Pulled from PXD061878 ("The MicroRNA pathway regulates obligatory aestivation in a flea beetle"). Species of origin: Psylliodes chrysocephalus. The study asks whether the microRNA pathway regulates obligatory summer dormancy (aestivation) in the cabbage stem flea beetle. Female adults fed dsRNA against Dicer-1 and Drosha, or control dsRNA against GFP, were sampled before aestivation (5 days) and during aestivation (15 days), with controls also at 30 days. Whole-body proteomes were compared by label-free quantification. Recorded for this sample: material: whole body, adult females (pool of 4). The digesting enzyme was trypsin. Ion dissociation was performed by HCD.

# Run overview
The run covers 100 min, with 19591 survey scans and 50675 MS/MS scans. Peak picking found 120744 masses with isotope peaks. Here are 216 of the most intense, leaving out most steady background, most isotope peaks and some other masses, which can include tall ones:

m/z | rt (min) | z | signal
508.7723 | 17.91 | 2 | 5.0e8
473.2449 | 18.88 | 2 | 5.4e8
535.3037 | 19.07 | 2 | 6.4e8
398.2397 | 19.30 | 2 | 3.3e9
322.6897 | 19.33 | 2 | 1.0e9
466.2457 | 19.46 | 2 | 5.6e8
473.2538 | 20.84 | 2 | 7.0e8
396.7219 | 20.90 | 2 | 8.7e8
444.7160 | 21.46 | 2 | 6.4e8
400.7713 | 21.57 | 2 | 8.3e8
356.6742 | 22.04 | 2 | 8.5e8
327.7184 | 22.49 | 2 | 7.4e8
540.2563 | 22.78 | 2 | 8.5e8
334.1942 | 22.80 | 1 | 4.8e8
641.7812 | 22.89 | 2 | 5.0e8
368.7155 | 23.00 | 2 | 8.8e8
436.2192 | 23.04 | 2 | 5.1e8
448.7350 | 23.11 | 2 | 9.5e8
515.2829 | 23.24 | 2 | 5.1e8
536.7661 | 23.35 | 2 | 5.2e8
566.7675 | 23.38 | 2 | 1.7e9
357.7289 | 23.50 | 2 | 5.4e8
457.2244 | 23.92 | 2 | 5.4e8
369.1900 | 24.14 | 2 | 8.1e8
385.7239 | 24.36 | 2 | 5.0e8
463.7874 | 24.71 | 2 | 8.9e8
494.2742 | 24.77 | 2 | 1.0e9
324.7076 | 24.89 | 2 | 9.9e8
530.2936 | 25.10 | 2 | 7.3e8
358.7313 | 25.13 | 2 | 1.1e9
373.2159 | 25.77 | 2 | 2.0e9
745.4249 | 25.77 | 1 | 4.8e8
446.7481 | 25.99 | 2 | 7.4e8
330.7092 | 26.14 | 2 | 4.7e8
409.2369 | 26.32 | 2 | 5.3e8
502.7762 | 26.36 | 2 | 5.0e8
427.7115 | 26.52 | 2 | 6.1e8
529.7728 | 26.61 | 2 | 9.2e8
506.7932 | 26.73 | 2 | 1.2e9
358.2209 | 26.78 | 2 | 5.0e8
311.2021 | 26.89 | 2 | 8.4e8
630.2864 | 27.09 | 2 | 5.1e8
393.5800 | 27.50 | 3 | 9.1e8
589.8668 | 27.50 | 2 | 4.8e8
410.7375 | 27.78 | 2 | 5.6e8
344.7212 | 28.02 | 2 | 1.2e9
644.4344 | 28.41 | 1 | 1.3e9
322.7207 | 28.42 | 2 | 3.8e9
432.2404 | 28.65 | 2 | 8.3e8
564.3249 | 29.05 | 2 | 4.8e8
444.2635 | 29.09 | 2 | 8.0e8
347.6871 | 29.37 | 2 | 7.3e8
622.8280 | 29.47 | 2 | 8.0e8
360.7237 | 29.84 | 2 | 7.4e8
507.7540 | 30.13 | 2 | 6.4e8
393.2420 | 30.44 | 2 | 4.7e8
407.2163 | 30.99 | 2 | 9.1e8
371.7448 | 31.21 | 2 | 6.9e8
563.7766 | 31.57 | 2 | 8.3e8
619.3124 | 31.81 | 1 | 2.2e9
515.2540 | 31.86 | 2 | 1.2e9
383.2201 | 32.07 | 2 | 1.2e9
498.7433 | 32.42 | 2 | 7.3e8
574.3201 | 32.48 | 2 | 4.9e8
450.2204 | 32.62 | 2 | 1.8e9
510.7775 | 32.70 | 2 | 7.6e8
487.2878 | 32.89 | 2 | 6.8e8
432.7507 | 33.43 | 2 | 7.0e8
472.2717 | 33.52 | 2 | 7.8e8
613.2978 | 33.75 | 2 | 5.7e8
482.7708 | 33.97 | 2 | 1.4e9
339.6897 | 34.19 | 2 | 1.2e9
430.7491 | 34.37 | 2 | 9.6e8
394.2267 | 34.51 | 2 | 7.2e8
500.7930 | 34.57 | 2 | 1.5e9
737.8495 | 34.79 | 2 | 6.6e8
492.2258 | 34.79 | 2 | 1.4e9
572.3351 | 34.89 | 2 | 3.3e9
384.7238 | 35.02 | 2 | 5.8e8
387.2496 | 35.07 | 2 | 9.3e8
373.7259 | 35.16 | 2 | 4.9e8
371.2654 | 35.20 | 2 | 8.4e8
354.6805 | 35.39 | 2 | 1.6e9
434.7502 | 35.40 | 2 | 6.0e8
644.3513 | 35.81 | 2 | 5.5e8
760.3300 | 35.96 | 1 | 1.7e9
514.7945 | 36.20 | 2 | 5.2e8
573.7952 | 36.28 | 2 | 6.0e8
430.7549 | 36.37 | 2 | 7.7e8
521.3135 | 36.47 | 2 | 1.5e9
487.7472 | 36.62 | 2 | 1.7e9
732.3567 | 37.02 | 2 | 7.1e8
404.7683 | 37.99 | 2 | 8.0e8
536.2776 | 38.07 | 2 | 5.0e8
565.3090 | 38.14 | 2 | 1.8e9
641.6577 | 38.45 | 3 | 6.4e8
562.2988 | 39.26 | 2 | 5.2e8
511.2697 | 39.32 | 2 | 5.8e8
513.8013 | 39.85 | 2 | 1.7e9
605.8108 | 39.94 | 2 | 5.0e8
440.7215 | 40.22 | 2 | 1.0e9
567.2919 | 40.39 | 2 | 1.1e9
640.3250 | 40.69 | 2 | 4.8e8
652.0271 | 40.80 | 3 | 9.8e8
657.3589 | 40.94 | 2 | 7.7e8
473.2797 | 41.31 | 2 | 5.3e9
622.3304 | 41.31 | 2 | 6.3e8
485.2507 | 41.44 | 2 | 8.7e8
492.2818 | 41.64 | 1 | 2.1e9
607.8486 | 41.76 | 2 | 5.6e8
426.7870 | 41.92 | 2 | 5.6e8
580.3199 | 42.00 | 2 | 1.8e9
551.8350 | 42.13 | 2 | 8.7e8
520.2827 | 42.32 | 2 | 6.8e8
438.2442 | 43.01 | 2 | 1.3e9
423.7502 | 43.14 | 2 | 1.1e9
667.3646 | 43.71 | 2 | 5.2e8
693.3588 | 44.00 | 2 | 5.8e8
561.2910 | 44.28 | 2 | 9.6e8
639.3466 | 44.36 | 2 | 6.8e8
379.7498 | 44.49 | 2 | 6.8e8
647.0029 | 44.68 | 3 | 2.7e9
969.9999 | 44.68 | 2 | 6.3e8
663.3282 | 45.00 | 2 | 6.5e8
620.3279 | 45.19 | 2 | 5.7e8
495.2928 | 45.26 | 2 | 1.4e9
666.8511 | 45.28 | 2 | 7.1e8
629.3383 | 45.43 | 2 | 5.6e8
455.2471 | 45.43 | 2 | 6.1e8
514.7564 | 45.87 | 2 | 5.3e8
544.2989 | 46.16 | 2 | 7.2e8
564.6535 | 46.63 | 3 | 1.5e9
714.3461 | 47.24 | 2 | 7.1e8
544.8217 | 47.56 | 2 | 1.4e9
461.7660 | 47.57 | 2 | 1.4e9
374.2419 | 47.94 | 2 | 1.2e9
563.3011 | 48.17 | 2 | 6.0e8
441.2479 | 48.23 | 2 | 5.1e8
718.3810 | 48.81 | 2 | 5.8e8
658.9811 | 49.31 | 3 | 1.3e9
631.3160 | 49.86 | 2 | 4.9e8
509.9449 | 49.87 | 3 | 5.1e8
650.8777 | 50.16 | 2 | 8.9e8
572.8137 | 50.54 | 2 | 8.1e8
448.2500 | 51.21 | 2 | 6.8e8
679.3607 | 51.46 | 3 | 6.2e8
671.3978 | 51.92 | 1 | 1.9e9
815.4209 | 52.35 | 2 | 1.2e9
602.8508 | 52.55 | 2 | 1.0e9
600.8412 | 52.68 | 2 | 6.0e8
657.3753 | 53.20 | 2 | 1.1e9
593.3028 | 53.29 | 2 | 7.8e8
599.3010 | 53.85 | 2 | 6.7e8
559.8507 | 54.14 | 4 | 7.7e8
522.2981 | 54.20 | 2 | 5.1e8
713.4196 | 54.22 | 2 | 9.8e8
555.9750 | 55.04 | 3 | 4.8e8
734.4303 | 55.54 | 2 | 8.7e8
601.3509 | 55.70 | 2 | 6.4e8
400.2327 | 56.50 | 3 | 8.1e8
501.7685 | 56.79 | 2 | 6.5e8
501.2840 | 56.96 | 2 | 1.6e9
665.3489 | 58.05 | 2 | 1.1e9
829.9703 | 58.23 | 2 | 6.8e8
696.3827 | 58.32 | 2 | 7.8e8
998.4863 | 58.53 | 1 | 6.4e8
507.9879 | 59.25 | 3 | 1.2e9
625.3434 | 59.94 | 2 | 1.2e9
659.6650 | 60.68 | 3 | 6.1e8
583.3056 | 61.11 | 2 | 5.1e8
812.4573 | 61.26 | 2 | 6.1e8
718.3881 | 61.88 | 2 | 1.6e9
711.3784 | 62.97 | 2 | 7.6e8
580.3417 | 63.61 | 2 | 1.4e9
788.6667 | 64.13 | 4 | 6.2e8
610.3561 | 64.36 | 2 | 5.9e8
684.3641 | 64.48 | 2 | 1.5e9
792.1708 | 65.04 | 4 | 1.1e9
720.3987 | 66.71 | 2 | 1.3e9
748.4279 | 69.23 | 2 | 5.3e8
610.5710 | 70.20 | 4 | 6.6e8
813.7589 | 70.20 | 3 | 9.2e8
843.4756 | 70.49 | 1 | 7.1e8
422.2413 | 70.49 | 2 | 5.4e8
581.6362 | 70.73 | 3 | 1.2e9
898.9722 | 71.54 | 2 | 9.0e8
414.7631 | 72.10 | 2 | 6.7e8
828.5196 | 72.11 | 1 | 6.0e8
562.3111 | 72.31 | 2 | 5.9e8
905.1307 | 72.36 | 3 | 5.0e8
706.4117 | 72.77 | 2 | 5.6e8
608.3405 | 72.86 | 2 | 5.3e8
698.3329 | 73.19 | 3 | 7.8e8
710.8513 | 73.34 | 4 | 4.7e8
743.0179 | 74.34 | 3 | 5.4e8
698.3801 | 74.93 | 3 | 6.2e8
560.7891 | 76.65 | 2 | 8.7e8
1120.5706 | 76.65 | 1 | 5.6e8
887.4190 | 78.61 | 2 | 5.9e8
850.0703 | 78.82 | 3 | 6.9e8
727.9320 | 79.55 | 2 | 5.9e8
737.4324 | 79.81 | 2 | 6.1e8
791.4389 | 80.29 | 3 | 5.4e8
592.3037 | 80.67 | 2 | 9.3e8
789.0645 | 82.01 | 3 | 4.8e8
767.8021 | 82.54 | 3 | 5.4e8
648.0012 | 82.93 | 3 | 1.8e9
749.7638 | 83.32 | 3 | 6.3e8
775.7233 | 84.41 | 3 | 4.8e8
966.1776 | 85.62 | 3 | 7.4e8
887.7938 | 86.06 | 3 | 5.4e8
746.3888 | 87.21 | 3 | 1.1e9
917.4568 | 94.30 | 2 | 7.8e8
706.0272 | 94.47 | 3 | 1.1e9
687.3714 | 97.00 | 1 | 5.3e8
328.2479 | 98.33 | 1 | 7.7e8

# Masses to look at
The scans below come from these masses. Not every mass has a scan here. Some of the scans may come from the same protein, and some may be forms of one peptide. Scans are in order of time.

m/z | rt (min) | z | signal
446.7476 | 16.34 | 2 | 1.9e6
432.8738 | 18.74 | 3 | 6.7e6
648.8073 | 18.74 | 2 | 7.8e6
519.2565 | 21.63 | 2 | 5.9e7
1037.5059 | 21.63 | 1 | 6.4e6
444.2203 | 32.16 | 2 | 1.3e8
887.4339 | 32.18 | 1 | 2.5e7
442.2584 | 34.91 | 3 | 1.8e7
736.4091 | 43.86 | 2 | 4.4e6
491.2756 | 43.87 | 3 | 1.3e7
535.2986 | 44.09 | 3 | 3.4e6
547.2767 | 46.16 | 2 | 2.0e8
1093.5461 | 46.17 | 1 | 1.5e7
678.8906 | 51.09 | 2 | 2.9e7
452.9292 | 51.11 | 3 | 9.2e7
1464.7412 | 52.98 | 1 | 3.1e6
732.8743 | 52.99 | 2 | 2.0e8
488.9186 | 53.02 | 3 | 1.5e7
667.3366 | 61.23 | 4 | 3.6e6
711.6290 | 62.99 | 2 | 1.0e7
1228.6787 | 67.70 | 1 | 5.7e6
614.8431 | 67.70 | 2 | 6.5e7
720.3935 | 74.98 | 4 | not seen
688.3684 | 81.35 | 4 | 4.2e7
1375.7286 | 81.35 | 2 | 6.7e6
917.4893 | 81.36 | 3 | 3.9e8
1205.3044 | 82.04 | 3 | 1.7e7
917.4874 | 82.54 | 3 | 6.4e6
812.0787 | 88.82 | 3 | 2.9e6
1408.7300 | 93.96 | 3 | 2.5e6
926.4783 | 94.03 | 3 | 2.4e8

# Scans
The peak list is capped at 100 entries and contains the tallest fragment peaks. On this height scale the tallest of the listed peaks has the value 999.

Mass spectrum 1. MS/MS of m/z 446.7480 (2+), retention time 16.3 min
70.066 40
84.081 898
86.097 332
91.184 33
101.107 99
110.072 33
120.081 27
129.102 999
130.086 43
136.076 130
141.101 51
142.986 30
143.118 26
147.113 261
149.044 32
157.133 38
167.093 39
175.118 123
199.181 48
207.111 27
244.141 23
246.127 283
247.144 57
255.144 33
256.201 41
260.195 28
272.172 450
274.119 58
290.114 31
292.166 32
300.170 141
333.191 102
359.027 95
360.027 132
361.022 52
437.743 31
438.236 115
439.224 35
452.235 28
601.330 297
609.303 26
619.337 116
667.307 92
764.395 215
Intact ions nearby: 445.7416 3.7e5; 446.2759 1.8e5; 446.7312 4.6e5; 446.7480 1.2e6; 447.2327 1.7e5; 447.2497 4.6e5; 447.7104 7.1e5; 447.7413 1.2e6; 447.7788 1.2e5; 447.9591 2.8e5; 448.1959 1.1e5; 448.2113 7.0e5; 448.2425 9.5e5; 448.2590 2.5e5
Fragment annotation: y1 +R = 175.12, y2 +P = 272.17, y5 +SLE = 601.33, y6 +Y = 764.40, b2 +KY = 292.17, y2-NH3 = 255.14, a1 = 101.11, prec-H2O²⁺ = 437.74, prec-NH3²⁺ = 438.24, imm P = 70.07, imm K-NH3 = 84.08, imm L/I = 86.10, imm Y = 136.08
ID: KYSLEPR
Est. probability: 0.90
Other candidates: none found

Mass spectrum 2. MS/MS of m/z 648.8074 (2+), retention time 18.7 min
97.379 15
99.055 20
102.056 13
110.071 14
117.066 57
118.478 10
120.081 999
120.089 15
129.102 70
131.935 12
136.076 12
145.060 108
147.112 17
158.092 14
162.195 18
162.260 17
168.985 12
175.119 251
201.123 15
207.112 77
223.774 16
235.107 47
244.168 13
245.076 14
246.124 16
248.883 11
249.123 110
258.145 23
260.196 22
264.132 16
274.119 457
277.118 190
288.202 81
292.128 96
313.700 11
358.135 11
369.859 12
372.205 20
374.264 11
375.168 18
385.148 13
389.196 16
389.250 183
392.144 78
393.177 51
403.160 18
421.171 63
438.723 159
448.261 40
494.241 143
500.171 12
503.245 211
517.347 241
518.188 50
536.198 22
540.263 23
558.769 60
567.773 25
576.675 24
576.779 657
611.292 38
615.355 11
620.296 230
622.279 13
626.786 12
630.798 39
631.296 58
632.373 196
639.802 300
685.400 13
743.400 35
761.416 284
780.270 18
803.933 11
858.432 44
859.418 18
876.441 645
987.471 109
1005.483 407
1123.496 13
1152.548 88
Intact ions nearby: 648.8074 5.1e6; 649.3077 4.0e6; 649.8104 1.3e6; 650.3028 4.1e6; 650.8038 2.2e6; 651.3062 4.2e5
Fragment annotation: y1 +R = 175.12, y2 +L = 288.20, y3 +T = 389.25, y4 +K = 517.35, y5 +D = 632.37, y6 +E = 761.42, y7 +D = 876.44, y7²⁺ = 438.72, y8 +E = 1005.48, y8²⁺ = 503.25, y9 +F = 1152.55, y9²⁺ = 576.78, y10²⁺ +S = 620.30, b2 +GS = 145.06, b3 +F = 292.13, b4 +E = 421.17, b5 +D = 536.20, b7 +ED = 780.27, y1-NH3 = 158.09, y6-H2O = 743.40, y6-H2O²⁺ = 372.21, y7-H2O = 858.43, y7-NH3 = 859.42, y8-H2O = 987.47, y8-H2O²⁺ = 494.24, y9-H2O²⁺ = 567.77, y10-H2O²⁺ = 611.29, b3-H2O = 274.12, b4-H2O = 403.16, b5-H2O = 518.19, a2 = 117.07, a3 = 264.13, a4 = 393.18, prec-H2O²⁺ = 639.80, int(SF-CO) = 207.11, int(SF) = 235.11, int(ED) = 245.08, int(FE-CO) = 249.12, int(FE) = 277.12, int(FED) = 392.14, imm E = 102.06, imm F = 120.08
ID: GSFEDEDKTLR
Est. probability: 0.99
Other candidates: none found

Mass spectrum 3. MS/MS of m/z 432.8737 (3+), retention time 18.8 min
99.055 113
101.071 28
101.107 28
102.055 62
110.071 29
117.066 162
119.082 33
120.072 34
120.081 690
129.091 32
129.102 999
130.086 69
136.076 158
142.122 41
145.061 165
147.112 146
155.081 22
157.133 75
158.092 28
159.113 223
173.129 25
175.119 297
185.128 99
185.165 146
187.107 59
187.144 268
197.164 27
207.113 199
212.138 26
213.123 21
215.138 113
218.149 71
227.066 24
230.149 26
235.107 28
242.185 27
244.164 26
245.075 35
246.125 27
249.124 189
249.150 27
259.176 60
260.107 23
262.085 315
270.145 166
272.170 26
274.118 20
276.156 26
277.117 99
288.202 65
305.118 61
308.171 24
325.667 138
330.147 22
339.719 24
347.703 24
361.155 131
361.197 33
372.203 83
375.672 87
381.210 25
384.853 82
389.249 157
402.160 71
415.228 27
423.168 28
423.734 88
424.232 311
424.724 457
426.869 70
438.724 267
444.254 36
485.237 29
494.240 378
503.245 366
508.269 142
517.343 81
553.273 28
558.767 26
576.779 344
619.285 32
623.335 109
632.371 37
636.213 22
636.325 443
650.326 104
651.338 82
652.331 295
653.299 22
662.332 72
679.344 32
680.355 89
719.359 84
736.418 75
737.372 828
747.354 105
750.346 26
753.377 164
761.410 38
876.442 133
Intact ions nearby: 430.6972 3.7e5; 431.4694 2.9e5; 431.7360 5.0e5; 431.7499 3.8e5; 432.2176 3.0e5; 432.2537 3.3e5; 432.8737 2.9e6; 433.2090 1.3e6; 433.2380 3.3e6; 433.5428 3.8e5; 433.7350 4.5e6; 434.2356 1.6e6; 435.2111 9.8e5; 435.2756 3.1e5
The same neutral mass as scan 2, at another charge and at about the same time. Shared peaks include scan 2's y3, y4, y5, y6, y7, y7²⁺, y8²⁺ and y9²⁺.
Fragment annotation: y1 +R = 175.12, y2 +L = 288.20, y3 +T = 389.25, y4 +K = 517.34, y4²⁺ = 259.18, y5 +D = 632.37, y6 +E = 761.41, y6²⁺ = 381.21, y7 +D = 876.44, y7²⁺ = 438.72, y8²⁺ +E = 503.25, y9²⁺ +F = 576.78, y9³⁺ = 384.85, b2 +GS = 145.06, y1-NH3 = 158.09, y6-H2O²⁺ = 372.20, y8-H2O²⁺ = 494.24, b3-H2O = 274.12, a2 = 117.07, prec-H2O³⁺ = 426.87, imm K = 101.11, imm E = 102.06, imm F = 120.08
ID: GSFEDEDKTLR
Est. probability: 0.99
Other candidates: none found

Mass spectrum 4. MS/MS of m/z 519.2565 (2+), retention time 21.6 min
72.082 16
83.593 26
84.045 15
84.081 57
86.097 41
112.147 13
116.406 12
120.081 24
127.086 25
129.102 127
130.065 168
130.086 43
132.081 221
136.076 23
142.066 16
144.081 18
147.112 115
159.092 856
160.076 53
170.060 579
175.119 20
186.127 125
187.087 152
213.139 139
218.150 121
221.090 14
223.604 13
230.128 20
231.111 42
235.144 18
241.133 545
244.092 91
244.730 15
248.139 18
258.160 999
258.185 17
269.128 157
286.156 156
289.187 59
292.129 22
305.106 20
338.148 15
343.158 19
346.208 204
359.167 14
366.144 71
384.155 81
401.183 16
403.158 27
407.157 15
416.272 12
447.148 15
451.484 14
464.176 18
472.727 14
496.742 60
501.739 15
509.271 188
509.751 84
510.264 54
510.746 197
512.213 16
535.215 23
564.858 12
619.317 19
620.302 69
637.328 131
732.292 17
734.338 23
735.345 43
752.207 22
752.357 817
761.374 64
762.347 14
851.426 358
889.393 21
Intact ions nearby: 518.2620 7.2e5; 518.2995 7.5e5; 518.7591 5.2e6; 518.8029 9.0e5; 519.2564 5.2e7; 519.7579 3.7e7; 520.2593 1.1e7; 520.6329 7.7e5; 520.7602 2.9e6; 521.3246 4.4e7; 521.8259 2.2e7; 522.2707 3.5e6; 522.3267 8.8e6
Fragment annotation: y1 +K = 147.11, y2 +A = 218.15, y3 +A = 289.19, y4 +G = 346.21, y5 +Y = 509.27, y6 +Q = 637.33, y7 +D = 752.36, y8 +V = 851.43, b2 +WV = 286.16, b3 +D = 401.18, y1-H2O = 129.10, y1-NH3 = 130.09, y6-NH3 = 620.30, b4-NH3 = 512.21, b6-NH3 = 732.29, a2 = 258.16, prec-NH3²⁺ = 510.75, int(YG) = 221.09, int(DQ) = 244.09, int(QY) = 292.13, int(VDQ) = 343.16, int(DQY) = 407.16, int(DQYG) = 464.18, imm V = 72.08, imm Q-NH3 = 84.05, imm K-NH3 = 84.08, imm Y = 136.08, imm W = 159.09
ID: WVDQYGAAK
Est. probability: 0.99
Other candidates: none found

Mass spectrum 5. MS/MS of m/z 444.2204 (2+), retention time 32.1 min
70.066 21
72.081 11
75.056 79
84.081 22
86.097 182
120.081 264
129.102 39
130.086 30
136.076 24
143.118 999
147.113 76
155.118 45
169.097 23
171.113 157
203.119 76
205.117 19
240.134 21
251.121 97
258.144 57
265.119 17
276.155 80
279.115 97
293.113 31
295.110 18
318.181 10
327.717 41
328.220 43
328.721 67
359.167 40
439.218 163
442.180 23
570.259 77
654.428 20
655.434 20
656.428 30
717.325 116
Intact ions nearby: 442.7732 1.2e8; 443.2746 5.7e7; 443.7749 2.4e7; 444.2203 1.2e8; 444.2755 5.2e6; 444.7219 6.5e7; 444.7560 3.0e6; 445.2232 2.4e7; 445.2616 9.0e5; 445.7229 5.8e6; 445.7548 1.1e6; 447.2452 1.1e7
Fragment annotation: y1 +K = 147.11, y2 +E = 276.16, y3 +Y = 439.22, y4 +M = 570.26, y5 +F = 717.33, y5²⁺ = 359.17, b2 +GI = 171.11, b3 +F = 318.18, y1-H2O = 129.10, y1-NH3 = 130.09, y2-H2O = 258.14, a2 = 143.12, int(FM-CO) = 251.12, int(YE-CO) = 265.12, int(FM) = 279.12, int(YE) = 293.11, int(MY) = 295.11, int(FMY) = 442.18, imm K-NH3 = 84.08, imm L/I = 86.10, imm F = 120.08, imm Y = 136.08
ID: GIFMYEK
Est. probability: 0.99
Other candidates: none found

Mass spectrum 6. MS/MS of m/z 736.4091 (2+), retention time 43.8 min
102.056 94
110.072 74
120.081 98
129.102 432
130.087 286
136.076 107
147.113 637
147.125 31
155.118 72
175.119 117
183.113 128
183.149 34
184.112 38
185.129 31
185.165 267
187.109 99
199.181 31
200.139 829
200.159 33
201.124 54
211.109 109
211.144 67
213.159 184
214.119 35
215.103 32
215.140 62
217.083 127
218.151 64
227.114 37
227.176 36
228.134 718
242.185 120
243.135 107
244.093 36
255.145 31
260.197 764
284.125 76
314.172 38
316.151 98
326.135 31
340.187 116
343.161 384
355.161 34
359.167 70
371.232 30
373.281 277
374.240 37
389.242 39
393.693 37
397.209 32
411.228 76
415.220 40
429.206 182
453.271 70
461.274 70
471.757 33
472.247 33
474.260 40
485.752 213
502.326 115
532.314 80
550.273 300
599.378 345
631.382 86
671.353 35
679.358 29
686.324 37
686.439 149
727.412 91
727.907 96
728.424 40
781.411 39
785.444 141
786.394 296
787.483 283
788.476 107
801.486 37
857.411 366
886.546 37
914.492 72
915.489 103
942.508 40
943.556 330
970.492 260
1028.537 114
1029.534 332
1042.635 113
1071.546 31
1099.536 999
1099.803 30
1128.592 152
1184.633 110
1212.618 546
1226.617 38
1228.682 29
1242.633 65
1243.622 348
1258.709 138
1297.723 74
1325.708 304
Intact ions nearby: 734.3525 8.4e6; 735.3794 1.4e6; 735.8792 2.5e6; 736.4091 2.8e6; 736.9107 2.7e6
Fragment annotation: y1 +K = 147.11, y2 +L = 260.20, y3 +I = 373.28, y4 +E = 502.33, y6 +AL = 686.44, y11 = 1228.68, b3 +SRD = 359.17, b6 +VNV = 671.35, b7²⁺ +D = 393.69, b8 +A = 857.41, b8²⁺ = 429.21, b9 +L = 970.49, b9²⁺ = 485.75, b10 +E = 1099.54, b10²⁺ = 550.27, b11 +I = 1212.62, b12 +L = 1325.71, y1-H2O = 129.10, y1-NH3 = 130.09, y2-H2O = 242.19, b2-NH3 = 227.11, a10 = 1071.55, a11 = 1184.63, prec-H2O²⁺ = 727.41, prec-NH3²⁺ = 727.91, int(ALE) = 314.17, imm E = 102.06
ID: SRDVNVDALEILK
Est. probability: 0.99
Other candidates: none found
Likely also present: NLDVNEGEPLELK (2+, m/z 735.38): b2 = 228.13, b3 = 343.16, y3 = 389.24, y5 = 599.38, y6 = 728.42, y7 = 785.44

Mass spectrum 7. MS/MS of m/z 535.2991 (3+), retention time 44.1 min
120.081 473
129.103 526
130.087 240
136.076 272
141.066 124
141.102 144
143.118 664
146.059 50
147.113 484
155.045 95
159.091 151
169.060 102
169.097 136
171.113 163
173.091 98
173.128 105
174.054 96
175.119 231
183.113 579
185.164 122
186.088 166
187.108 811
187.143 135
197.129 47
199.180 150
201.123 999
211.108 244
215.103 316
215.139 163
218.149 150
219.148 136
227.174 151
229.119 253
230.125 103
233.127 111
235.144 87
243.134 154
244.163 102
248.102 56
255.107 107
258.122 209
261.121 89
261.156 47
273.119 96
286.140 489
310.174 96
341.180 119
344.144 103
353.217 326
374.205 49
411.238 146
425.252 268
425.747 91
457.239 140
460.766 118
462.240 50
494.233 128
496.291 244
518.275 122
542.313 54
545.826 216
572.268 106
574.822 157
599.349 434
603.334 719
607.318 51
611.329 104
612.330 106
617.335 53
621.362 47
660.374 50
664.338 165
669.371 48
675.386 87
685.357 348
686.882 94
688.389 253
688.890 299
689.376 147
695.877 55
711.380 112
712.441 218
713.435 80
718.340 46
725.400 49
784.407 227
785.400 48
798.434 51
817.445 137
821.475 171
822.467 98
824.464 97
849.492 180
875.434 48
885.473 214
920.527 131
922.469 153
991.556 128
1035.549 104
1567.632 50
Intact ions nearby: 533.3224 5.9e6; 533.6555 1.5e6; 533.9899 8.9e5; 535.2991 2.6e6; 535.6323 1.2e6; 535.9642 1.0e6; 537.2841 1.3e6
Fragment annotation: y1 +K = 147.11, y2 +A = 218.15, y6 = 599.35, y7 +I = 712.44, y8 +H = 849.49, y8²⁺ = 425.25, y9 +A = 920.53, y9²⁺ = 460.77, y10 +A = 991.56, y10²⁺ = 496.29, y11²⁺ +V = 545.83, y12²⁺ +D = 603.33, y14²⁺ +GI = 688.39, b2 +EV = 229.12, b3 +G = 286.14, y1-H2O = 129.10, y1-NH3 = 130.09, b2-H2O = 211.11, b14-NH3²⁺ = 685.36, a2 = 201.12, y14²⁺ M+1 = 688.89
ID: EVGIDVAAHIGPNLAK
Est. probability: 0.99
Other candidates: none found

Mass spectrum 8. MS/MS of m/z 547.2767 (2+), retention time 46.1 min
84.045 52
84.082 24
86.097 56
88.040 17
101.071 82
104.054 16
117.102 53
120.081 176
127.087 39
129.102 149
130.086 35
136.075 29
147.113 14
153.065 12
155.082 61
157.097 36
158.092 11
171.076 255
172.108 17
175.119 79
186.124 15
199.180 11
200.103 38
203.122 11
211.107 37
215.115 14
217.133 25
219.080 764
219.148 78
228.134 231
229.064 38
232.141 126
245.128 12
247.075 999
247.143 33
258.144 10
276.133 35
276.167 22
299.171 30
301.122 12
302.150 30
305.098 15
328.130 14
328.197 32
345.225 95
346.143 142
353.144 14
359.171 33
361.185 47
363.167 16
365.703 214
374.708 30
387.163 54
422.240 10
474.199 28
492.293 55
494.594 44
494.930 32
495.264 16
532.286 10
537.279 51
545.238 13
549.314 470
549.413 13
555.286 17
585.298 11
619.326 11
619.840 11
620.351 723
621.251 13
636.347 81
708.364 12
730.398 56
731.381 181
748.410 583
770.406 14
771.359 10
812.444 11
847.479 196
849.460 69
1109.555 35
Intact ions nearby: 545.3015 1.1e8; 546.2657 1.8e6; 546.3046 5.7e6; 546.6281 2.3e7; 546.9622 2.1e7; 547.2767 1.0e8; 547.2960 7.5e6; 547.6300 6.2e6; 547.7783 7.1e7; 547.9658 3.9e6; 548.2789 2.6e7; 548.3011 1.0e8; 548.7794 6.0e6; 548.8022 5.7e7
Fragment annotation: y1 +R = 175.12, y2 +G = 232.14, y3 +L = 345.23, y4 +F = 492.29, y5 +G = 549.31, y6 +A = 620.35, y7 +Q = 748.41, y7²⁺ = 374.71, y8 +V = 847.48, b2 +DM = 247.08, b3 +V = 346.14, b4 +Q = 474.20, b5 +A = 545.24, y1-NH3 = 158.09, y2-NH3 = 215.12, y3-NH3 = 328.20, y5-NH3 = 532.29, y7-NH3 = 731.38, b2-H2O = 229.06, b3-H2O = 328.13, a1 = 88.04, a2 = 219.08, int(QA-CO) = 172.11, int(QA) = 200.10, int(VQ) = 228.13, int(AGF) = 276.13, int(VQA) = 299.17, imm Q-NH3 = 84.05, imm L/I = 86.10, imm Q = 101.07, imm M = 104.05, imm F = 120.08
ID: DMVQAGFLGR
Est. probability: 0.99
Other candidates: none found

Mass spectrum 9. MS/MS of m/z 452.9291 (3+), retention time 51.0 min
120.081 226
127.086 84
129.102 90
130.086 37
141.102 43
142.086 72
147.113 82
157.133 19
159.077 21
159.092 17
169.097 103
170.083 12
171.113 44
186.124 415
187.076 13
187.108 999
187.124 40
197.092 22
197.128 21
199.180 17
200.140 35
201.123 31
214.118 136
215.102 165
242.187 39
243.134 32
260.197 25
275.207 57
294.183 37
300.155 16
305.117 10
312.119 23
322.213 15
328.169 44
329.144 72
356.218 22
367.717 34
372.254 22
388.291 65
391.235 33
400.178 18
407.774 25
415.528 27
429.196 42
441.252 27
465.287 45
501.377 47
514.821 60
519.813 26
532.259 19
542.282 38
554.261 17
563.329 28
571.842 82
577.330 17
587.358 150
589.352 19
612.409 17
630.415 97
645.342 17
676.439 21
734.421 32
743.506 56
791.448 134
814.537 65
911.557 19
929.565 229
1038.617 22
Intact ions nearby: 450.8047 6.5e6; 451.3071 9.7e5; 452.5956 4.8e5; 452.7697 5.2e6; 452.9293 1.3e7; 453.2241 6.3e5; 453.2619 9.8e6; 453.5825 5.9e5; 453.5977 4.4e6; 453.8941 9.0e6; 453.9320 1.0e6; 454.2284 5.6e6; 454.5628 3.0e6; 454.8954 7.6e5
Fragment annotation: y1 +K = 147.11, y2 +K = 275.21, y3 +L = 388.29, y4 +I = 501.38, y5 +E = 630.42, y6 +L = 743.51, y6²⁺ = 372.25, y7 +A = 814.54, y7²⁺ = 407.77, y8 +D = 929.57, y8²⁺ = 465.29, y9²⁺ +V = 514.82, y10²⁺ +N = 571.84, b2 +DV = 215.10, b3 +N = 329.14, y1-H2O = 129.10, y1-NH3 = 130.09, y5-H2O = 612.41, y8-H2O = 911.56, y10-NH3²⁺ = 563.33, b2-H2O = 197.09, b3-NH3 = 312.12, a2 = 187.11, int(VN-CO) = 186.12, int(VN) = 214.12, int(LK) = 242.19, int(LE) = 243.13, int(DAL) = 300.16, int(LEI) = 356.22, int(DALE) = 429.20, int(VN-CO) M+1 = 187.12
ID: DVNVDALEILKK
Est. probability: 0.99
Other candidates: none found

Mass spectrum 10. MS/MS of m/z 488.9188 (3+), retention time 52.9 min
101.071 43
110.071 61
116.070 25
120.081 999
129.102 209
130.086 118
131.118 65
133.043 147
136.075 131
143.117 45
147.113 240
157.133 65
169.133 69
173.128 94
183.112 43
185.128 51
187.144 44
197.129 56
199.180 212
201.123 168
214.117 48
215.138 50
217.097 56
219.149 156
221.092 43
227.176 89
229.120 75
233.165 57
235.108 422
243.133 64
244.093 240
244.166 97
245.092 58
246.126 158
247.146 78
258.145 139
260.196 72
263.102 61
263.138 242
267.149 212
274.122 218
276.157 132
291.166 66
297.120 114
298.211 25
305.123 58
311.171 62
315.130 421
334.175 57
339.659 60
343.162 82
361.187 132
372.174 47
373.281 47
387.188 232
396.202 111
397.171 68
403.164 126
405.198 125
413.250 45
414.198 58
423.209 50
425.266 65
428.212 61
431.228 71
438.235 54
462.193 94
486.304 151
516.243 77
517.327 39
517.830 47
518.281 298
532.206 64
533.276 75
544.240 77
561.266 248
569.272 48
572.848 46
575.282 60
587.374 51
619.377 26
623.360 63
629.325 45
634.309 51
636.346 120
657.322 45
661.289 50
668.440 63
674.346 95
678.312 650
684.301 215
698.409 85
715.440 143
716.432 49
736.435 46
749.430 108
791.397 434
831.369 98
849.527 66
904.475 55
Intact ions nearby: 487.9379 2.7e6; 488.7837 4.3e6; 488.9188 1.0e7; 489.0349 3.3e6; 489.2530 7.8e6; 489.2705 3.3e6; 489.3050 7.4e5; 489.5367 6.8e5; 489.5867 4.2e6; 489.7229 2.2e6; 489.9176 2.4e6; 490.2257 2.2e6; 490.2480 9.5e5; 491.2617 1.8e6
Fragment annotation: y1 +K = 147.11, y2 +E = 276.16, y3 +E = 405.20, y4 +L = 518.28, y5 +C(cam) = 678.31, y5²⁺ = 339.66, y6 +L = 791.40, y6²⁺ = 396.20, y7 +I = 904.48, b2 +FV = 247.15, b3 +N = 361.19, b5 +EA = 561.27, b6 +I = 674.35, y1-H2O = 129.10, y1-NH3 = 130.09, y2-H2O = 258.15, y3-H2O = 387.19, y5-NH3 = 661.29, b5-NH3 = 544.24, b6-NH3 = 657.32, a2 = 219.15, int(NEA-H2O) = 297.12, int(AIL) = 298.21, int(NEA) = 315.13, int(VNE) = 343.16, int(LEE) = 372.17, int(C(cam)LE) = 403.16, int(VNEA) = 414.20, int(NEAI) = 428.21, int(C(cam)LEE) = 532.21, imm F = 120.08, imm C(cam) = 133.04
ID: FVNEAILC(cam)LEEK
Est. probability: 0.99
Other candidates: none found
Likely also present: YGLPVNFQAILIHPNKK (4+, m/z 488.78): b2 = 221.09, b3 = 334.18, b4 = 431.23, y4 = 486.30, y5 = 623.36, y7 = 849.53

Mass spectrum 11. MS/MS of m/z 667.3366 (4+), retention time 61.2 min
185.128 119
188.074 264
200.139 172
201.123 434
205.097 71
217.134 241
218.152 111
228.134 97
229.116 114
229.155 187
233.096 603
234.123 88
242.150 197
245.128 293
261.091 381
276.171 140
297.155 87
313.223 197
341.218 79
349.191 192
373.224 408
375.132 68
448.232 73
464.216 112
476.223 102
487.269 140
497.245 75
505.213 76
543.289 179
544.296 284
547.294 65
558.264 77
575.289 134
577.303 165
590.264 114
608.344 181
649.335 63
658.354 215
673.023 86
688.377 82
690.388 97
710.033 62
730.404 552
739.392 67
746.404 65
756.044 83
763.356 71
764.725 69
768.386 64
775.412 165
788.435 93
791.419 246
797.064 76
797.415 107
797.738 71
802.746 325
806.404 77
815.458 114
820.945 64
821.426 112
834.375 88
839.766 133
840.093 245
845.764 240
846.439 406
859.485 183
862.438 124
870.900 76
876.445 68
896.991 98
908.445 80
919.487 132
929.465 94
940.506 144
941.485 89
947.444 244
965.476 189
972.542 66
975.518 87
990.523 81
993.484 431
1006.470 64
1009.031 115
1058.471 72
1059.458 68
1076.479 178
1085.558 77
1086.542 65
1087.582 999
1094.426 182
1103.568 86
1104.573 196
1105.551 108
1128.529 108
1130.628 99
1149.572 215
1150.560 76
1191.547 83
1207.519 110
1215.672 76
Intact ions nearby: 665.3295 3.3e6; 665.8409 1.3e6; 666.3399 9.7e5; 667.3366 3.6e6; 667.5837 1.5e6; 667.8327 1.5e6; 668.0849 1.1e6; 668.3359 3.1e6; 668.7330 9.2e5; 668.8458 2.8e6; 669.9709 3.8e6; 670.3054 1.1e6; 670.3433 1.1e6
Fragment annotation: y2 +AK = 218.15, y3 +M = 349.19, y4 +D = 464.22, y5 +L = 577.30, y6 +L = 690.39, y7 +T = 791.42, y8 +Q = 919.49, y9 +A = 990.52, y10 +P = 1087.58, y10²⁺ = 544.30, y11 +K = 1215.67, y11²⁺ = 608.34, y13²⁺ +PF = 730.40, y13³⁺ = 487.27, y15²⁺ +GL = 815.46, y16²⁺ +Y = 896.99, y17²⁺ +S = 940.51, y18²⁺ +H = 1009.03, y18³⁺ = 673.02, y20³⁺ +FQ = 764.73, y21³⁺ +N = 802.75, y22³⁺ +E = 845.76, b2 +ME = 261.09, b3 +N = 375.13, b9 = 1094.43, b10 +L = 1207.52, y2-H2O = 200.14, y2-NH3 = 201.12, b20-H2O²⁺ = 1150.56, a2 = 233.10, int(PF-CO) = 217.13, int(LD) = 229.12, int(PF) = 245.13, int(FK) = 276.17, int(PAQ) = 297.16, int(PFK) = 373.22
ID: MENFQHSYGLPFKPAQTLLDMAK
Est. probability: 0.99
Other candidates: none found
Likely also present: ALGVM(ox)ASLVWDR (2+, m/z 667.35): b2 = 185.13, b3 = 242.15, b4 = 341.22, y3 = 476.22, y5 = 688.38, y6 = 775.41, y8 = 993.48, y10 = 1149.57

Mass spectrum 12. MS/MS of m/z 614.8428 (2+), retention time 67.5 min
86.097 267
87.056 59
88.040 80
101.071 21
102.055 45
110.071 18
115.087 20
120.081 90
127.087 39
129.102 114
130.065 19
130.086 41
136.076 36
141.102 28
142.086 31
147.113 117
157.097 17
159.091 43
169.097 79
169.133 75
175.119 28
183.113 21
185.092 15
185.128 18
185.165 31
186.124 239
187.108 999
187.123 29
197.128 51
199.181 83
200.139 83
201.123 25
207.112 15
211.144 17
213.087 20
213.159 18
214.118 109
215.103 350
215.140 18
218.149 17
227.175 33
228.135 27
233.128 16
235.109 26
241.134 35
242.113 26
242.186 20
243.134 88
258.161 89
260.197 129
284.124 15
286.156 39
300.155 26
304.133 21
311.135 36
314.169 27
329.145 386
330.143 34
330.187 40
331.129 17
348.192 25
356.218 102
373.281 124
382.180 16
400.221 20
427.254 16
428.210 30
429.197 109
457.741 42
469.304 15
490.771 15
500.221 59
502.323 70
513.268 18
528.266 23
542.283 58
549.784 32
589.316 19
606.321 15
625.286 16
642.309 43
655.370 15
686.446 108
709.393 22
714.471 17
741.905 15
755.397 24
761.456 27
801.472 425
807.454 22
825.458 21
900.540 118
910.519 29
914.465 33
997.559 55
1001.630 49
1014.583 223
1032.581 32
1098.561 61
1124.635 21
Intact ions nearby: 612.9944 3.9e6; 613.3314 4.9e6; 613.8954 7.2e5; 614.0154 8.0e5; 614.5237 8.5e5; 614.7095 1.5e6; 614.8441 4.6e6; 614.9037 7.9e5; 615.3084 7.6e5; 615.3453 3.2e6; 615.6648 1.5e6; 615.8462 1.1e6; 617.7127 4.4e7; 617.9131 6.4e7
Compared with scan 9, the neutral mass is about 128.09 Da lighter. Shared peaks include scan 9's b2, b3 and y1. Shifted by that mass: scan 9's y3 to 260.20 (y2 here), y4 to 373.28 (y3 here), y5 to 502.32 (y4 here), y7 to 686.45 (y6 here), y8 to 801.47 (y7 here).
Fragment annotation: y1 +K = 147.11, y2 +L = 260.20, y3 +I = 373.28, y4 +E = 502.32, y6 +AL = 686.45, y7 +D = 801.47, y8 +V = 900.54, y9 +N = 1014.58, b2 +DV = 215.10, b3 +N = 329.15, b4 +V = 428.21, y1-H2O = 129.10, y1-NH3 = 130.09, y2-H2O = 242.19, y9-NH3 = 997.56, b3-H2O = 311.14, a1 = 88.04, a2 = 187.11, a4 = 400.22, int(AL) = 185.13, int(VN-CO) = 186.12, int(IL-CO) = 199.18, int(VN) = 214.12, int(LE-CO) = 215.14, int(IL) = 227.18, int(LE) = 243.13, int(DAL) = 300.16, int(ALE) = 314.17, int(LEI) = 356.22, int(ALEI) = 427.25, int(DALE) = 429.20, int(LEIL) = 469.30, imm L/I = 86.10, imm N = 87.06, imm E = 102.06
ID: DVNVDALEILK
Est. probability: 0.99
Other candidates: none found

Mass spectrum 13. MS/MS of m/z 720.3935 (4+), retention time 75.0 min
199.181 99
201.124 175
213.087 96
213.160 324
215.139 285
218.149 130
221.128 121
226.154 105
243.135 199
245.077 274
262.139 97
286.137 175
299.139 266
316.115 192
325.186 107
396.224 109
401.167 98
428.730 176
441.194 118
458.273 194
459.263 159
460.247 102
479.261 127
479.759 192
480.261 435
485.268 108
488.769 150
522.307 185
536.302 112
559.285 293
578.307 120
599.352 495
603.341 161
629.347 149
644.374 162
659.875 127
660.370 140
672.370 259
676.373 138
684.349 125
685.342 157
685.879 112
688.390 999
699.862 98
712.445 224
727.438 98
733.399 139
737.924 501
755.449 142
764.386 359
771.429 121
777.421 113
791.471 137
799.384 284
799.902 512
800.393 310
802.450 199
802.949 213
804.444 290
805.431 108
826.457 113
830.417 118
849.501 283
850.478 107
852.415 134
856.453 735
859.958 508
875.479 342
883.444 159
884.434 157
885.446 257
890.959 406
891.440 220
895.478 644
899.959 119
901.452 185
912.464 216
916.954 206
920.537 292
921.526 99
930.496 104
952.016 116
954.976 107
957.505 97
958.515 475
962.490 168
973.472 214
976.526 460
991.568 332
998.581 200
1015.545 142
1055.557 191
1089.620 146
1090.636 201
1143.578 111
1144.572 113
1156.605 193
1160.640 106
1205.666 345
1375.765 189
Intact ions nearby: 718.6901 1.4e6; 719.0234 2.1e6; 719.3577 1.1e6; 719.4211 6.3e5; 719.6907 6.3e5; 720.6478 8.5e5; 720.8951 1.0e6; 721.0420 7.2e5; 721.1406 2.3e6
Against scan 7, the neutral mass is about 1274.67 Da heavier. The peaks in common include that scan's y2, y6, y7, y8, y9, y10, y12²⁺ and y14²⁺.
Fragment annotation: y2 +AK = 218.15, y6 = 599.35, y7 +I = 712.45, y8 +H = 849.50, y9 +A = 920.54, y10 +A = 991.57, y11 +V = 1090.64, y12 +D = 1205.67, y12²⁺ = 603.34, y13²⁺ +I = 659.88, y14 +G = 1375.77, y14²⁺ = 688.39, y14³⁺ = 459.26, y15²⁺ +V = 737.92, y16²⁺ +E = 802.45, y17²⁺ +D = 859.96, y18²⁺ +A = 895.48, y19²⁺ +L = 952.02, b4 = 480.26, b6 +PV = 676.37, b7 +G = 733.40, b8 +A = 804.44, b9 +A = 875.48, b10 +T = 976.53, b10²⁺ = 488.77, b11 +L = 1089.62, b12 +A = 1160.64, b21²⁺ = 1015.55, y2-NH3 = 201.12, b10-H2O = 958.52, b10-H2O²⁺ = 479.76, b11-H2O²⁺ = 536.30, b13-H2O²⁺ = 629.35, int(TL) = 215.14, int(DE) = 245.08, int(ADE) = 316.12, int(PNL) = 325.19, int(PNLA) = 396.22, int(DEVG) = 401.17, y16²⁺ M+1 = 802.95
ID: KFGFPVGAATLADEVGIDVAAHIGPNLAK
Est. probability: 0.99
Other candidates: none found

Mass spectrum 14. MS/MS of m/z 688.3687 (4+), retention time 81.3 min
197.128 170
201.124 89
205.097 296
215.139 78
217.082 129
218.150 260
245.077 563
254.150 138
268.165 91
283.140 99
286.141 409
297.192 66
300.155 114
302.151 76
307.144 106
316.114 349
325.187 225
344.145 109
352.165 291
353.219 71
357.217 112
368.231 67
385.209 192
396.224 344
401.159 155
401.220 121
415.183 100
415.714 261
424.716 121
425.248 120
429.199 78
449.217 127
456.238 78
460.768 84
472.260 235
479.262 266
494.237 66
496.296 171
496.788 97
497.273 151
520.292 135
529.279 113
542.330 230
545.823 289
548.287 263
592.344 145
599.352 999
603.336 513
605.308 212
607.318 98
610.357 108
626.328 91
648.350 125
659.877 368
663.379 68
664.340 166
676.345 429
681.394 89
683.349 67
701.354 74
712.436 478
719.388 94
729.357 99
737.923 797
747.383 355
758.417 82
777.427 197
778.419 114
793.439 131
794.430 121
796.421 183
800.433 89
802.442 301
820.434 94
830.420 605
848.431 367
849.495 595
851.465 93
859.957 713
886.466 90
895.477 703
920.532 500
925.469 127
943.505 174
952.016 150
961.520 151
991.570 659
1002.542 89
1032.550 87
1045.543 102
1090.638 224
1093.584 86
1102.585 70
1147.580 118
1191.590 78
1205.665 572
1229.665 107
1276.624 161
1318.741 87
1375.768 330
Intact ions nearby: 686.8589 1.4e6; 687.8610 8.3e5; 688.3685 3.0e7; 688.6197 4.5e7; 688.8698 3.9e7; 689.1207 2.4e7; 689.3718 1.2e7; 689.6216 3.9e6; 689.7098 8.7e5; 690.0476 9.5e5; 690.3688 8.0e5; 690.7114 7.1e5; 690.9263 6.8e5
Compared with scan 13, the neutral mass is about 128.10 Da lighter. The peaks in common include scan 13's y12²⁺, y13²⁺, y14, y15²⁺, y16²⁺, y17²⁺, y18²⁺ and y19²⁺. Shifted by that mass: that scan's b4 to 352.17 (b3 here), b6 to 548.29 (b5 here), b7 to 605.31 (b6 here), b8 to 676.35 (b7 here), b9 to 747.38 (b8 here).
Fragment annotation: y2 +AK = 218.15, y5 +PNL = 542.33, y6 +G = 599.35, y7 +I = 712.44, y8 +H = 849.50, y8²⁺ = 425.25, y9 +A = 920.53, y9²⁺ = 460.77, y10 +A = 991.57, y11 +V = 1090.64, y11²⁺ = 545.82, y12 +D = 1205.67, y12²⁺ = 603.34, y13 +I = 1318.74, y13²⁺ = 659.88, y14 +G = 1375.77, y15²⁺ +V = 737.92, y16²⁺ +E = 802.44, y17²⁺ +D = 859.96, y18²⁺ +A = 895.48, y19²⁺ +L = 952.02, y20²⁺ +T = 1002.54, y25³⁺ = 800.43, b2 +FG = 205.10, b3 +F = 352.17, b4 +P = 449.22, b5 +V = 548.29, b6 +G = 605.31, b7 +A = 676.35, b8 +A = 747.38, b9 +T = 848.43, b10 +L = 961.52, b11 +A = 1032.55, b12 +D = 1147.58, b13 +E = 1276.62, y2-NH3 = 201.12, y16-H2O²⁺ = 793.44, y18-H2O²⁺ = 886.47, y23-NH3²⁺ = 1093.58, b9-H2O = 830.42, b10-H2O = 943.51, a5 = 520.29, a7 = 648.35, a8 = 719.39, a9 = 820.43, int(PV) = 197.13, int(TL) = 215.14, int(DE-CO) = 217.08, int(DE) = 245.08, int(PVG) = 254.15, int(IGP) = 268.17, int(EVG) = 286.14, int(LAD) = 300.16, int(GFP) = 302.15, int(ADE) = 316.11, int(PNL) = 325.19, int(DEV) = 344.15, int(VGID) = 385.21, int(PNLA) = 396.22, int(GFPV) = 401.22, int(ADEV) = 415.18, int(LADE) = 429.20, int(PVGAAT) = 497.27
ID: FGFPVGAATLADEVGIDVAAHIGPNLAK
Est. probability: 0.99
Other candidates: none found

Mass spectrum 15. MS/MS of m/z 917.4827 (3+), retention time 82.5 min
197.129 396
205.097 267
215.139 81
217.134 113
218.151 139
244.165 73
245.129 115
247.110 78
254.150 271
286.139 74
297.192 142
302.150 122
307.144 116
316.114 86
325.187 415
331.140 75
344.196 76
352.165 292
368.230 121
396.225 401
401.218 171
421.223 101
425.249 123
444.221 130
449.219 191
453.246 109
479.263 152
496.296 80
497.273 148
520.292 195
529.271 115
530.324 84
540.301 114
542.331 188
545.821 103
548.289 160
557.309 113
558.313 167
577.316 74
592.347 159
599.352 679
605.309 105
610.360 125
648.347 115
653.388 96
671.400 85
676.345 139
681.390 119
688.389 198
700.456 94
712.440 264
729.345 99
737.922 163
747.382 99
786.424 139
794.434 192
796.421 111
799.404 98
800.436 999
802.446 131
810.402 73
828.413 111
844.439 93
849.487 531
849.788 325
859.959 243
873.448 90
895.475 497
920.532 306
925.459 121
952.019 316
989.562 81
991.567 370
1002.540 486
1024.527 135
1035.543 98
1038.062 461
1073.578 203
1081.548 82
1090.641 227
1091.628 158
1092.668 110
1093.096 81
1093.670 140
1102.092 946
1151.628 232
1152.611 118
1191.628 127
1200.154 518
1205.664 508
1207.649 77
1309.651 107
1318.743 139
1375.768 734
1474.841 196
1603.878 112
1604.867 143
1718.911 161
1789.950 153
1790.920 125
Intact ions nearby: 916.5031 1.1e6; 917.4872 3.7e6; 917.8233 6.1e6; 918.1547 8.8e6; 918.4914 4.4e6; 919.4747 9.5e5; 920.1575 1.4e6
The same neutral mass as scan 14, at another charge. Shared peaks include that scan's y14, y15²⁺, y16²⁺, y17²⁺, y18²⁺, y19²⁺, y20²⁺ and y25³⁺.
Fragment annotation: y2 +AK = 218.15, y5 +PNL = 542.33, y6 +G = 599.35, y7 +I = 712.44, y8 +H = 849.49, y8²⁺ = 425.25, y9 +A = 920.53, y10 +A = 991.57, y11 +V = 1090.64, y11²⁺ = 545.82, y12 +D = 1205.66, y13 +I = 1318.74, y14 +G = 1375.77, y14²⁺ = 688.39, y15 +V = 1474.84, y15²⁺ = 737.92, y16 +E = 1603.88, y16²⁺ = 802.45, y17 +D = 1718.91, y17²⁺ = 859.96, y18 +A = 1789.95, y18²⁺ = 895.48, y19²⁺ +L = 952.02, y20²⁺ +T = 1002.54, y21²⁺ +A = 1038.06, y22²⁺ +A = 1073.58, y23²⁺ +G = 1102.09, y24²⁺ +V = 1151.63, y25²⁺ +P = 1200.15, y25³⁺ = 800.44, b2 +FG = 205.10, b3 +F = 352.17, b4 +P = 449.22, b5 +V = 548.29, b6 +G = 605.31, b7 +A = 676.35, b8 +A = 747.38, y23-H2O²⁺ = 1093.10, y25-NH3²⁺ = 1191.63, a4 = 421.22, a5 = 520.29, a6 = 577.32, a7 = 648.35, int(PV) = 197.13, int(TL) = 215.14, int(FP-CO) = 217.13, int(FP) = 245.13, int(PVG) = 254.15, int(EVG) = 286.14, int(GFP) = 302.15, int(ADE) = 316.11, int(PNL) = 325.19, int(FPV) = 344.20, int(PNLA) = 396.23, int(GFPV) = 401.22, int(PVGAAT) = 497.27
ID: FGFPVGAATLADEVGIDVAAHIGPNLAK
Est. probability: 0.90
Other candidates: none found

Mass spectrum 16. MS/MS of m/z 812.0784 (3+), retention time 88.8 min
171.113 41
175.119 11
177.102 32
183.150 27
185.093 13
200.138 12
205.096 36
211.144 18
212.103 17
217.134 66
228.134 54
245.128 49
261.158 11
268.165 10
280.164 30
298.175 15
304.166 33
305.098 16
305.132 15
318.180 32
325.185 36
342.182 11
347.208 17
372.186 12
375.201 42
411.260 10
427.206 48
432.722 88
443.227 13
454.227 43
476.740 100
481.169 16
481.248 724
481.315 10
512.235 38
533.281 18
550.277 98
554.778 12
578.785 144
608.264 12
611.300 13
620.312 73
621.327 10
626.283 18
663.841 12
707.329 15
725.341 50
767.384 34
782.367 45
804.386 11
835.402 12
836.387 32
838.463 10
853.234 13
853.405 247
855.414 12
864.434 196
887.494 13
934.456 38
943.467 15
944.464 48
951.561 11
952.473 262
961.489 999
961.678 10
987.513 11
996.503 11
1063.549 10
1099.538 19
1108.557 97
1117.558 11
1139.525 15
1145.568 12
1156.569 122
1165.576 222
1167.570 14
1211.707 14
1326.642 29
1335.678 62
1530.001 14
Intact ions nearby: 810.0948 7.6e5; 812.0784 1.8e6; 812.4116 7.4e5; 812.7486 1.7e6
Fragment annotation: y1 +R = 175.12, y5 = 533.28, y6 +S = 620.31, y7 +F = 767.38, y8 +P = 864.43, y8²⁺ = 432.72, y9 +P = 961.49, y9²⁺ = 481.25, y10 +F = 1108.56, y10²⁺ = 554.78, y11 +G = 1165.58, y13 +GL = 1335.68, b2 +NP = 212.10, b3 +L = 325.19, b4 +E = 454.23, b6 +GD = 626.28, b7 +V = 725.34, b8 +G = 782.37, b9 +A = 853.41, b10 +V = 952.47, b11 +F = 1099.54, b12 +G = 1156.57, y9-H2O = 943.47, y9-NH3 = 944.46, b6-H2O = 608.26, b7-H2O = 707.33, b9-H2O = 835.40, b9-NH3 = 836.39, b10-H2O = 934.46, b12-NH3 = 1139.53, int(AV) = 171.11, int(FG-CO) = 177.10, int(PL-CO) = 183.15, int(FG) = 205.10, int(PL) = 211.14, int(FP-CO) = 217.13, int(VGA) = 228.13, int(FP) = 245.13, int(VFG) = 304.17, int(AVF) = 318.18, int(FPP) = 342.18, int(GAVF) = 375.20, int(PLEGD) = 512.24, int(PLEGDV) = 611.30
ID: NPLEGDVGAVFGLGFPPFSGGPFR
Est. probability: 0.95
Other candidates: PNLEGDVGAVFGLGFPPFSGGPFR 0.05

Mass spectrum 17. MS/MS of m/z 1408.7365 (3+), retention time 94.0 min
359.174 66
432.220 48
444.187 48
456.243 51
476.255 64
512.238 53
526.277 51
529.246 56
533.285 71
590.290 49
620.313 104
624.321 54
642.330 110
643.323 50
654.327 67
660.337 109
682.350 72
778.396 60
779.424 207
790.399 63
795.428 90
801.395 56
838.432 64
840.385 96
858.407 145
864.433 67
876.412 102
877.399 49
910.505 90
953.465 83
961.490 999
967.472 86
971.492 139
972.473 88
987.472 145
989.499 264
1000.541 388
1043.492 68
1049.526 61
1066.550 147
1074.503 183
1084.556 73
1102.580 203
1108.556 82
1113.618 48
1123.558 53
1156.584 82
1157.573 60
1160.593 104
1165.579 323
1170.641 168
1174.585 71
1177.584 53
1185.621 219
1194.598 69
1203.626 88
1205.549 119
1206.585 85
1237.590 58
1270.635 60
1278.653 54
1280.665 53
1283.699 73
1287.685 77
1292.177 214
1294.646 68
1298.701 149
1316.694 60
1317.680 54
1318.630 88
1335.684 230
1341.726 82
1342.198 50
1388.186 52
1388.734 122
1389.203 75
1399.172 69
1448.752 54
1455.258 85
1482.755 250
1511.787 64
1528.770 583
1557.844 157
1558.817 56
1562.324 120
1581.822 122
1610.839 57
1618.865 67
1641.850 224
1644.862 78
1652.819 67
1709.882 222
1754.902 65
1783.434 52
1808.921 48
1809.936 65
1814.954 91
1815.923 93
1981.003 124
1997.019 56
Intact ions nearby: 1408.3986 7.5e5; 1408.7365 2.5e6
Fragment annotation: y4 = 476.26, y5 +G = 533.29, y6 +S = 620.31, y8 +PF = 864.43, y9 +P = 961.49, y10 +F = 1108.56, y11 +G = 1165.58, y12 +L = 1278.65, y13 +G = 1335.68, y14 +F = 1482.76, y15 +V = 1581.82, y17 +GA = 1709.88, y18 +V = 1808.92, y20 +GD = 1981.00, y23²⁺ +PLE = 1160.59, y27²⁺ = 1388.19, b11 = 1318.63, b28²⁺ = 1528.77, y13-H2O = 1317.68, int(GGPF) = 359.17, int(ILDN) = 456.24, int(PLEGD) = 512.24, y18 M+1 = 1809.94
ID: FVNEAILC(cam)LEEKILDNPLEGDVGAVFGLGFPPFSGGPFR isolated at M+3
Est. probability: 0.75
Other candidates: FVNEAILC(cam)LEEKILDN(deam)PLEGDVGAVFGLGFPPFSGGPFR isolated at M+2 0.10

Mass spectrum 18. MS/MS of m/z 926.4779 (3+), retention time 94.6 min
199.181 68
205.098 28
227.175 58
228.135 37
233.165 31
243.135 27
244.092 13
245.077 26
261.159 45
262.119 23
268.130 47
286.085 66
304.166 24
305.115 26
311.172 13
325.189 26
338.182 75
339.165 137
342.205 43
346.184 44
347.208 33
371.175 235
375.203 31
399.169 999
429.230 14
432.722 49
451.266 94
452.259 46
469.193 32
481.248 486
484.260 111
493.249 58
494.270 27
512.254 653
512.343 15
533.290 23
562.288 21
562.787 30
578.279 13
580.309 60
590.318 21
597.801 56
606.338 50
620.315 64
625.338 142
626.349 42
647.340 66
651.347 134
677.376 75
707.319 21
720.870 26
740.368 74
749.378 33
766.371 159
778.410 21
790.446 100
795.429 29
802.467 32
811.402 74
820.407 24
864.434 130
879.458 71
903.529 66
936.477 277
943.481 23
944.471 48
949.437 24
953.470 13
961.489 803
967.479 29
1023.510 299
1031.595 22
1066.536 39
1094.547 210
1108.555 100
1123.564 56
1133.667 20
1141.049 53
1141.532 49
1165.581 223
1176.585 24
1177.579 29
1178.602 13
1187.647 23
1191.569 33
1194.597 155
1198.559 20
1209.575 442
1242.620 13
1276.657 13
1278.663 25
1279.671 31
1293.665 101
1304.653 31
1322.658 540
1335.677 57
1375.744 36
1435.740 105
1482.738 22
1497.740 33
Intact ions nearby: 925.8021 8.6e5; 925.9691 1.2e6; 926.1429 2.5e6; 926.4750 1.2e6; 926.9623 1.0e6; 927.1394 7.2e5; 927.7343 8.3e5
Fragment annotation: y5 = 533.29, y6 +S = 620.32, y8 +PF = 864.43, y8²⁺ = 432.72, y9 +P = 961.49, y9²⁺ = 481.25, y10 +F = 1108.56, y11 +G = 1165.58, y12 +L = 1278.66, y13 +G = 1335.68, y14 +F = 1482.74, b2 +IL = 227.18, b3 +D = 342.21, b7 = 795.43, b9 +GD = 967.48, b10 +V = 1066.54, b11 +G = 1123.56, b12 +A = 1194.60, b13 +V = 1293.67, b15 +FG = 1497.74, y7-H2O = 749.38, y9-H2O = 943.48, y9-NH3 = 944.47, y26-H2O²⁺ = 1322.66, b12-H2O = 1176.59, b12-NH3 = 1177.58, b13-NH3 = 1276.66, a2 = 199.18, int(VGA) = 228.14, int(VFG) = 304.17, int(NPL) = 325.19, int(GAVF) = 375.20, y12 M+1 = 1279.67
ID: ILDNPLEGDVGAVFGLGFPPFSGGPFR isolated at M+2
Est. probability: 0.99
Other candidates: none found

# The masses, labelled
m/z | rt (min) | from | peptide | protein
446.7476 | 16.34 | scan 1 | KYSLEPR | Trifunctional enzyme subunit alpha, mitochondrial (A0A9P0CMP8)
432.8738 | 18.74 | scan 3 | GSFEDEDKTLR | Trifunctional enzyme subunit alpha, mitochondrial (A0A9P0CMP8)
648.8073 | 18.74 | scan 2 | GSFEDEDKTLR | Trifunctional enzyme subunit alpha, mitochondrial (A0A9P0CMP8)
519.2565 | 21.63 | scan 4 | WVDQYGAAK | Trifunctional enzyme subunit alpha, mitochondrial (A0A9P0CMP8)
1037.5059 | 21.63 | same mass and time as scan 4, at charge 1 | WVDQYGAAK | Trifunctional enzyme subunit alpha, mitochondrial (A0A9P0CMP8)
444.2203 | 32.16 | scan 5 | GIFMYEK | Trifunctional enzyme subunit alpha, mitochondrial (A0A9P0CMP8)
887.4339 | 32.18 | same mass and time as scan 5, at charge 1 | GIFMYEK | Trifunctional enzyme subunit alpha, mitochondrial (A0A9P0CMP8)
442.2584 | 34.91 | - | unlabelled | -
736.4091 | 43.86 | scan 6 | SRDVNVDALEILK | Trifunctional enzyme subunit alpha, mitochondrial (A0A9P0CMP8)
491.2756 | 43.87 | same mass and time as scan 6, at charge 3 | SRDVNVDALEILK | Trifunctional enzyme subunit alpha, mitochondrial (A0A9P0CMP8)
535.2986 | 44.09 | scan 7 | EVGIDVAAHIGPNLAK | Trifunctional enzyme subunit alpha, mitochondrial (A0A9P0CMP8)
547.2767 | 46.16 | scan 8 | DMVQAGFLGR | Trifunctional enzyme subunit alpha, mitochondrial (A0A9P0CMP8)
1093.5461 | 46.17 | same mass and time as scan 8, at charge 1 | DMVQAGFLGR | Trifunctional enzyme subunit alpha, mitochondrial (A0A9P0CMP8)
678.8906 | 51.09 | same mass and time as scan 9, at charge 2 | DVNVDALEILKK | Trifunctional enzyme subunit alpha, mitochondrial (A0A9P0CMP8)
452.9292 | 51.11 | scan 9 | DVNVDALEILKK | Trifunctional enzyme subunit alpha, mitochondrial (A0A9P0CMP8)
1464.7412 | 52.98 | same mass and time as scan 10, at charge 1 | FVNEAILC(cam)LEEK | Trifunctional enzyme subunit alpha, mitochondrial (A0A9P0CMP8)
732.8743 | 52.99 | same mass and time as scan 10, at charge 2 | FVNEAILC(cam)LEEK | Trifunctional enzyme subunit alpha, mitochondrial (A0A9P0CMP8)
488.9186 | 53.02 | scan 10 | FVNEAILC(cam)LEEK | Trifunctional enzyme subunit alpha, mitochondrial (A0A9P0CMP8)
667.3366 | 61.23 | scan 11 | MENFQHSYGLPFKPAQTLLDMAK | Trifunctional enzyme subunit alpha, mitochondrial (A0A9P0CMP8)
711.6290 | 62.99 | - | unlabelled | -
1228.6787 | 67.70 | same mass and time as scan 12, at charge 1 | DVNVDALEILK | Trifunctional enzyme subunit alpha, mitochondrial (A0A9P0CMP8)
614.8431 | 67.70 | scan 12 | DVNVDALEILK | Trifunctional enzyme subunit alpha, mitochondrial (A0A9P0CMP8)
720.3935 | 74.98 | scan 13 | KFGFPVGAATLADEVGIDVAAHIGPNLAK | Trifunctional enzyme subunit alpha, mitochondrial (A0A9P0CMP8)
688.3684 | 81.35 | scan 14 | FGFPVGAATLADEVGIDVAAHIGPNLAK | Trifunctional enzyme subunit alpha, mitochondrial (A0A9P0CMP8)
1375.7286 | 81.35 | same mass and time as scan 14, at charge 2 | FGFPVGAATLADEVGIDVAAHIGPNLAK | Trifunctional enzyme subunit alpha, mitochondrial (A0A9P0CMP8)
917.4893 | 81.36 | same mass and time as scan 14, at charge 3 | FGFPVGAATLADEVGIDVAAHIGPNLAK | Trifunctional enzyme subunit alpha, mitochondrial (A0A9P0CMP8)
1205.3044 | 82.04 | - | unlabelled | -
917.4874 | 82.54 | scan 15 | FGFPVGAATLADEVGIDVAAHIGPNLAK | Trifunctional enzyme subunit alpha, mitochondrial (A0A9P0CMP8)
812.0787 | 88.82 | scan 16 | NPLEGDVGAVFGLGFPPFSGGPFR | Trifunctional enzyme subunit alpha, mitochondrial (A0A9P0CMP8)
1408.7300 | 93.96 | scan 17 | FVNEAILC(cam)LEEKILDNPLEGDVGAVFGLGFPPFSGGPFR isolated at M+3 (uncertain) | Trifunctional enzyme subunit alpha, mitochondrial (A0A9P0CMP8)
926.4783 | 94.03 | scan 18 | ILDNPLEGDVGAVFGLGFPPFSGGPFR isolated at M+2 | Trifunctional enzyme subunit alpha, mitochondrial (A0A9P0CMP8)

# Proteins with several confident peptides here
- Scans 1, 2, 3, 4, 5, 6, 7, 8, 9, 10, 11, 12, 13, 14, 15, 16, 17 and 18: 16 peptides of Trifunctional enzyme subunit alpha, mitochondrial (PSYICH_LOCUS4018, A0A9P0CMP8). These scans cover residues 572-600, 616-625, 630-636, 640-670, 675-722 and 727-749 of its 758 residues.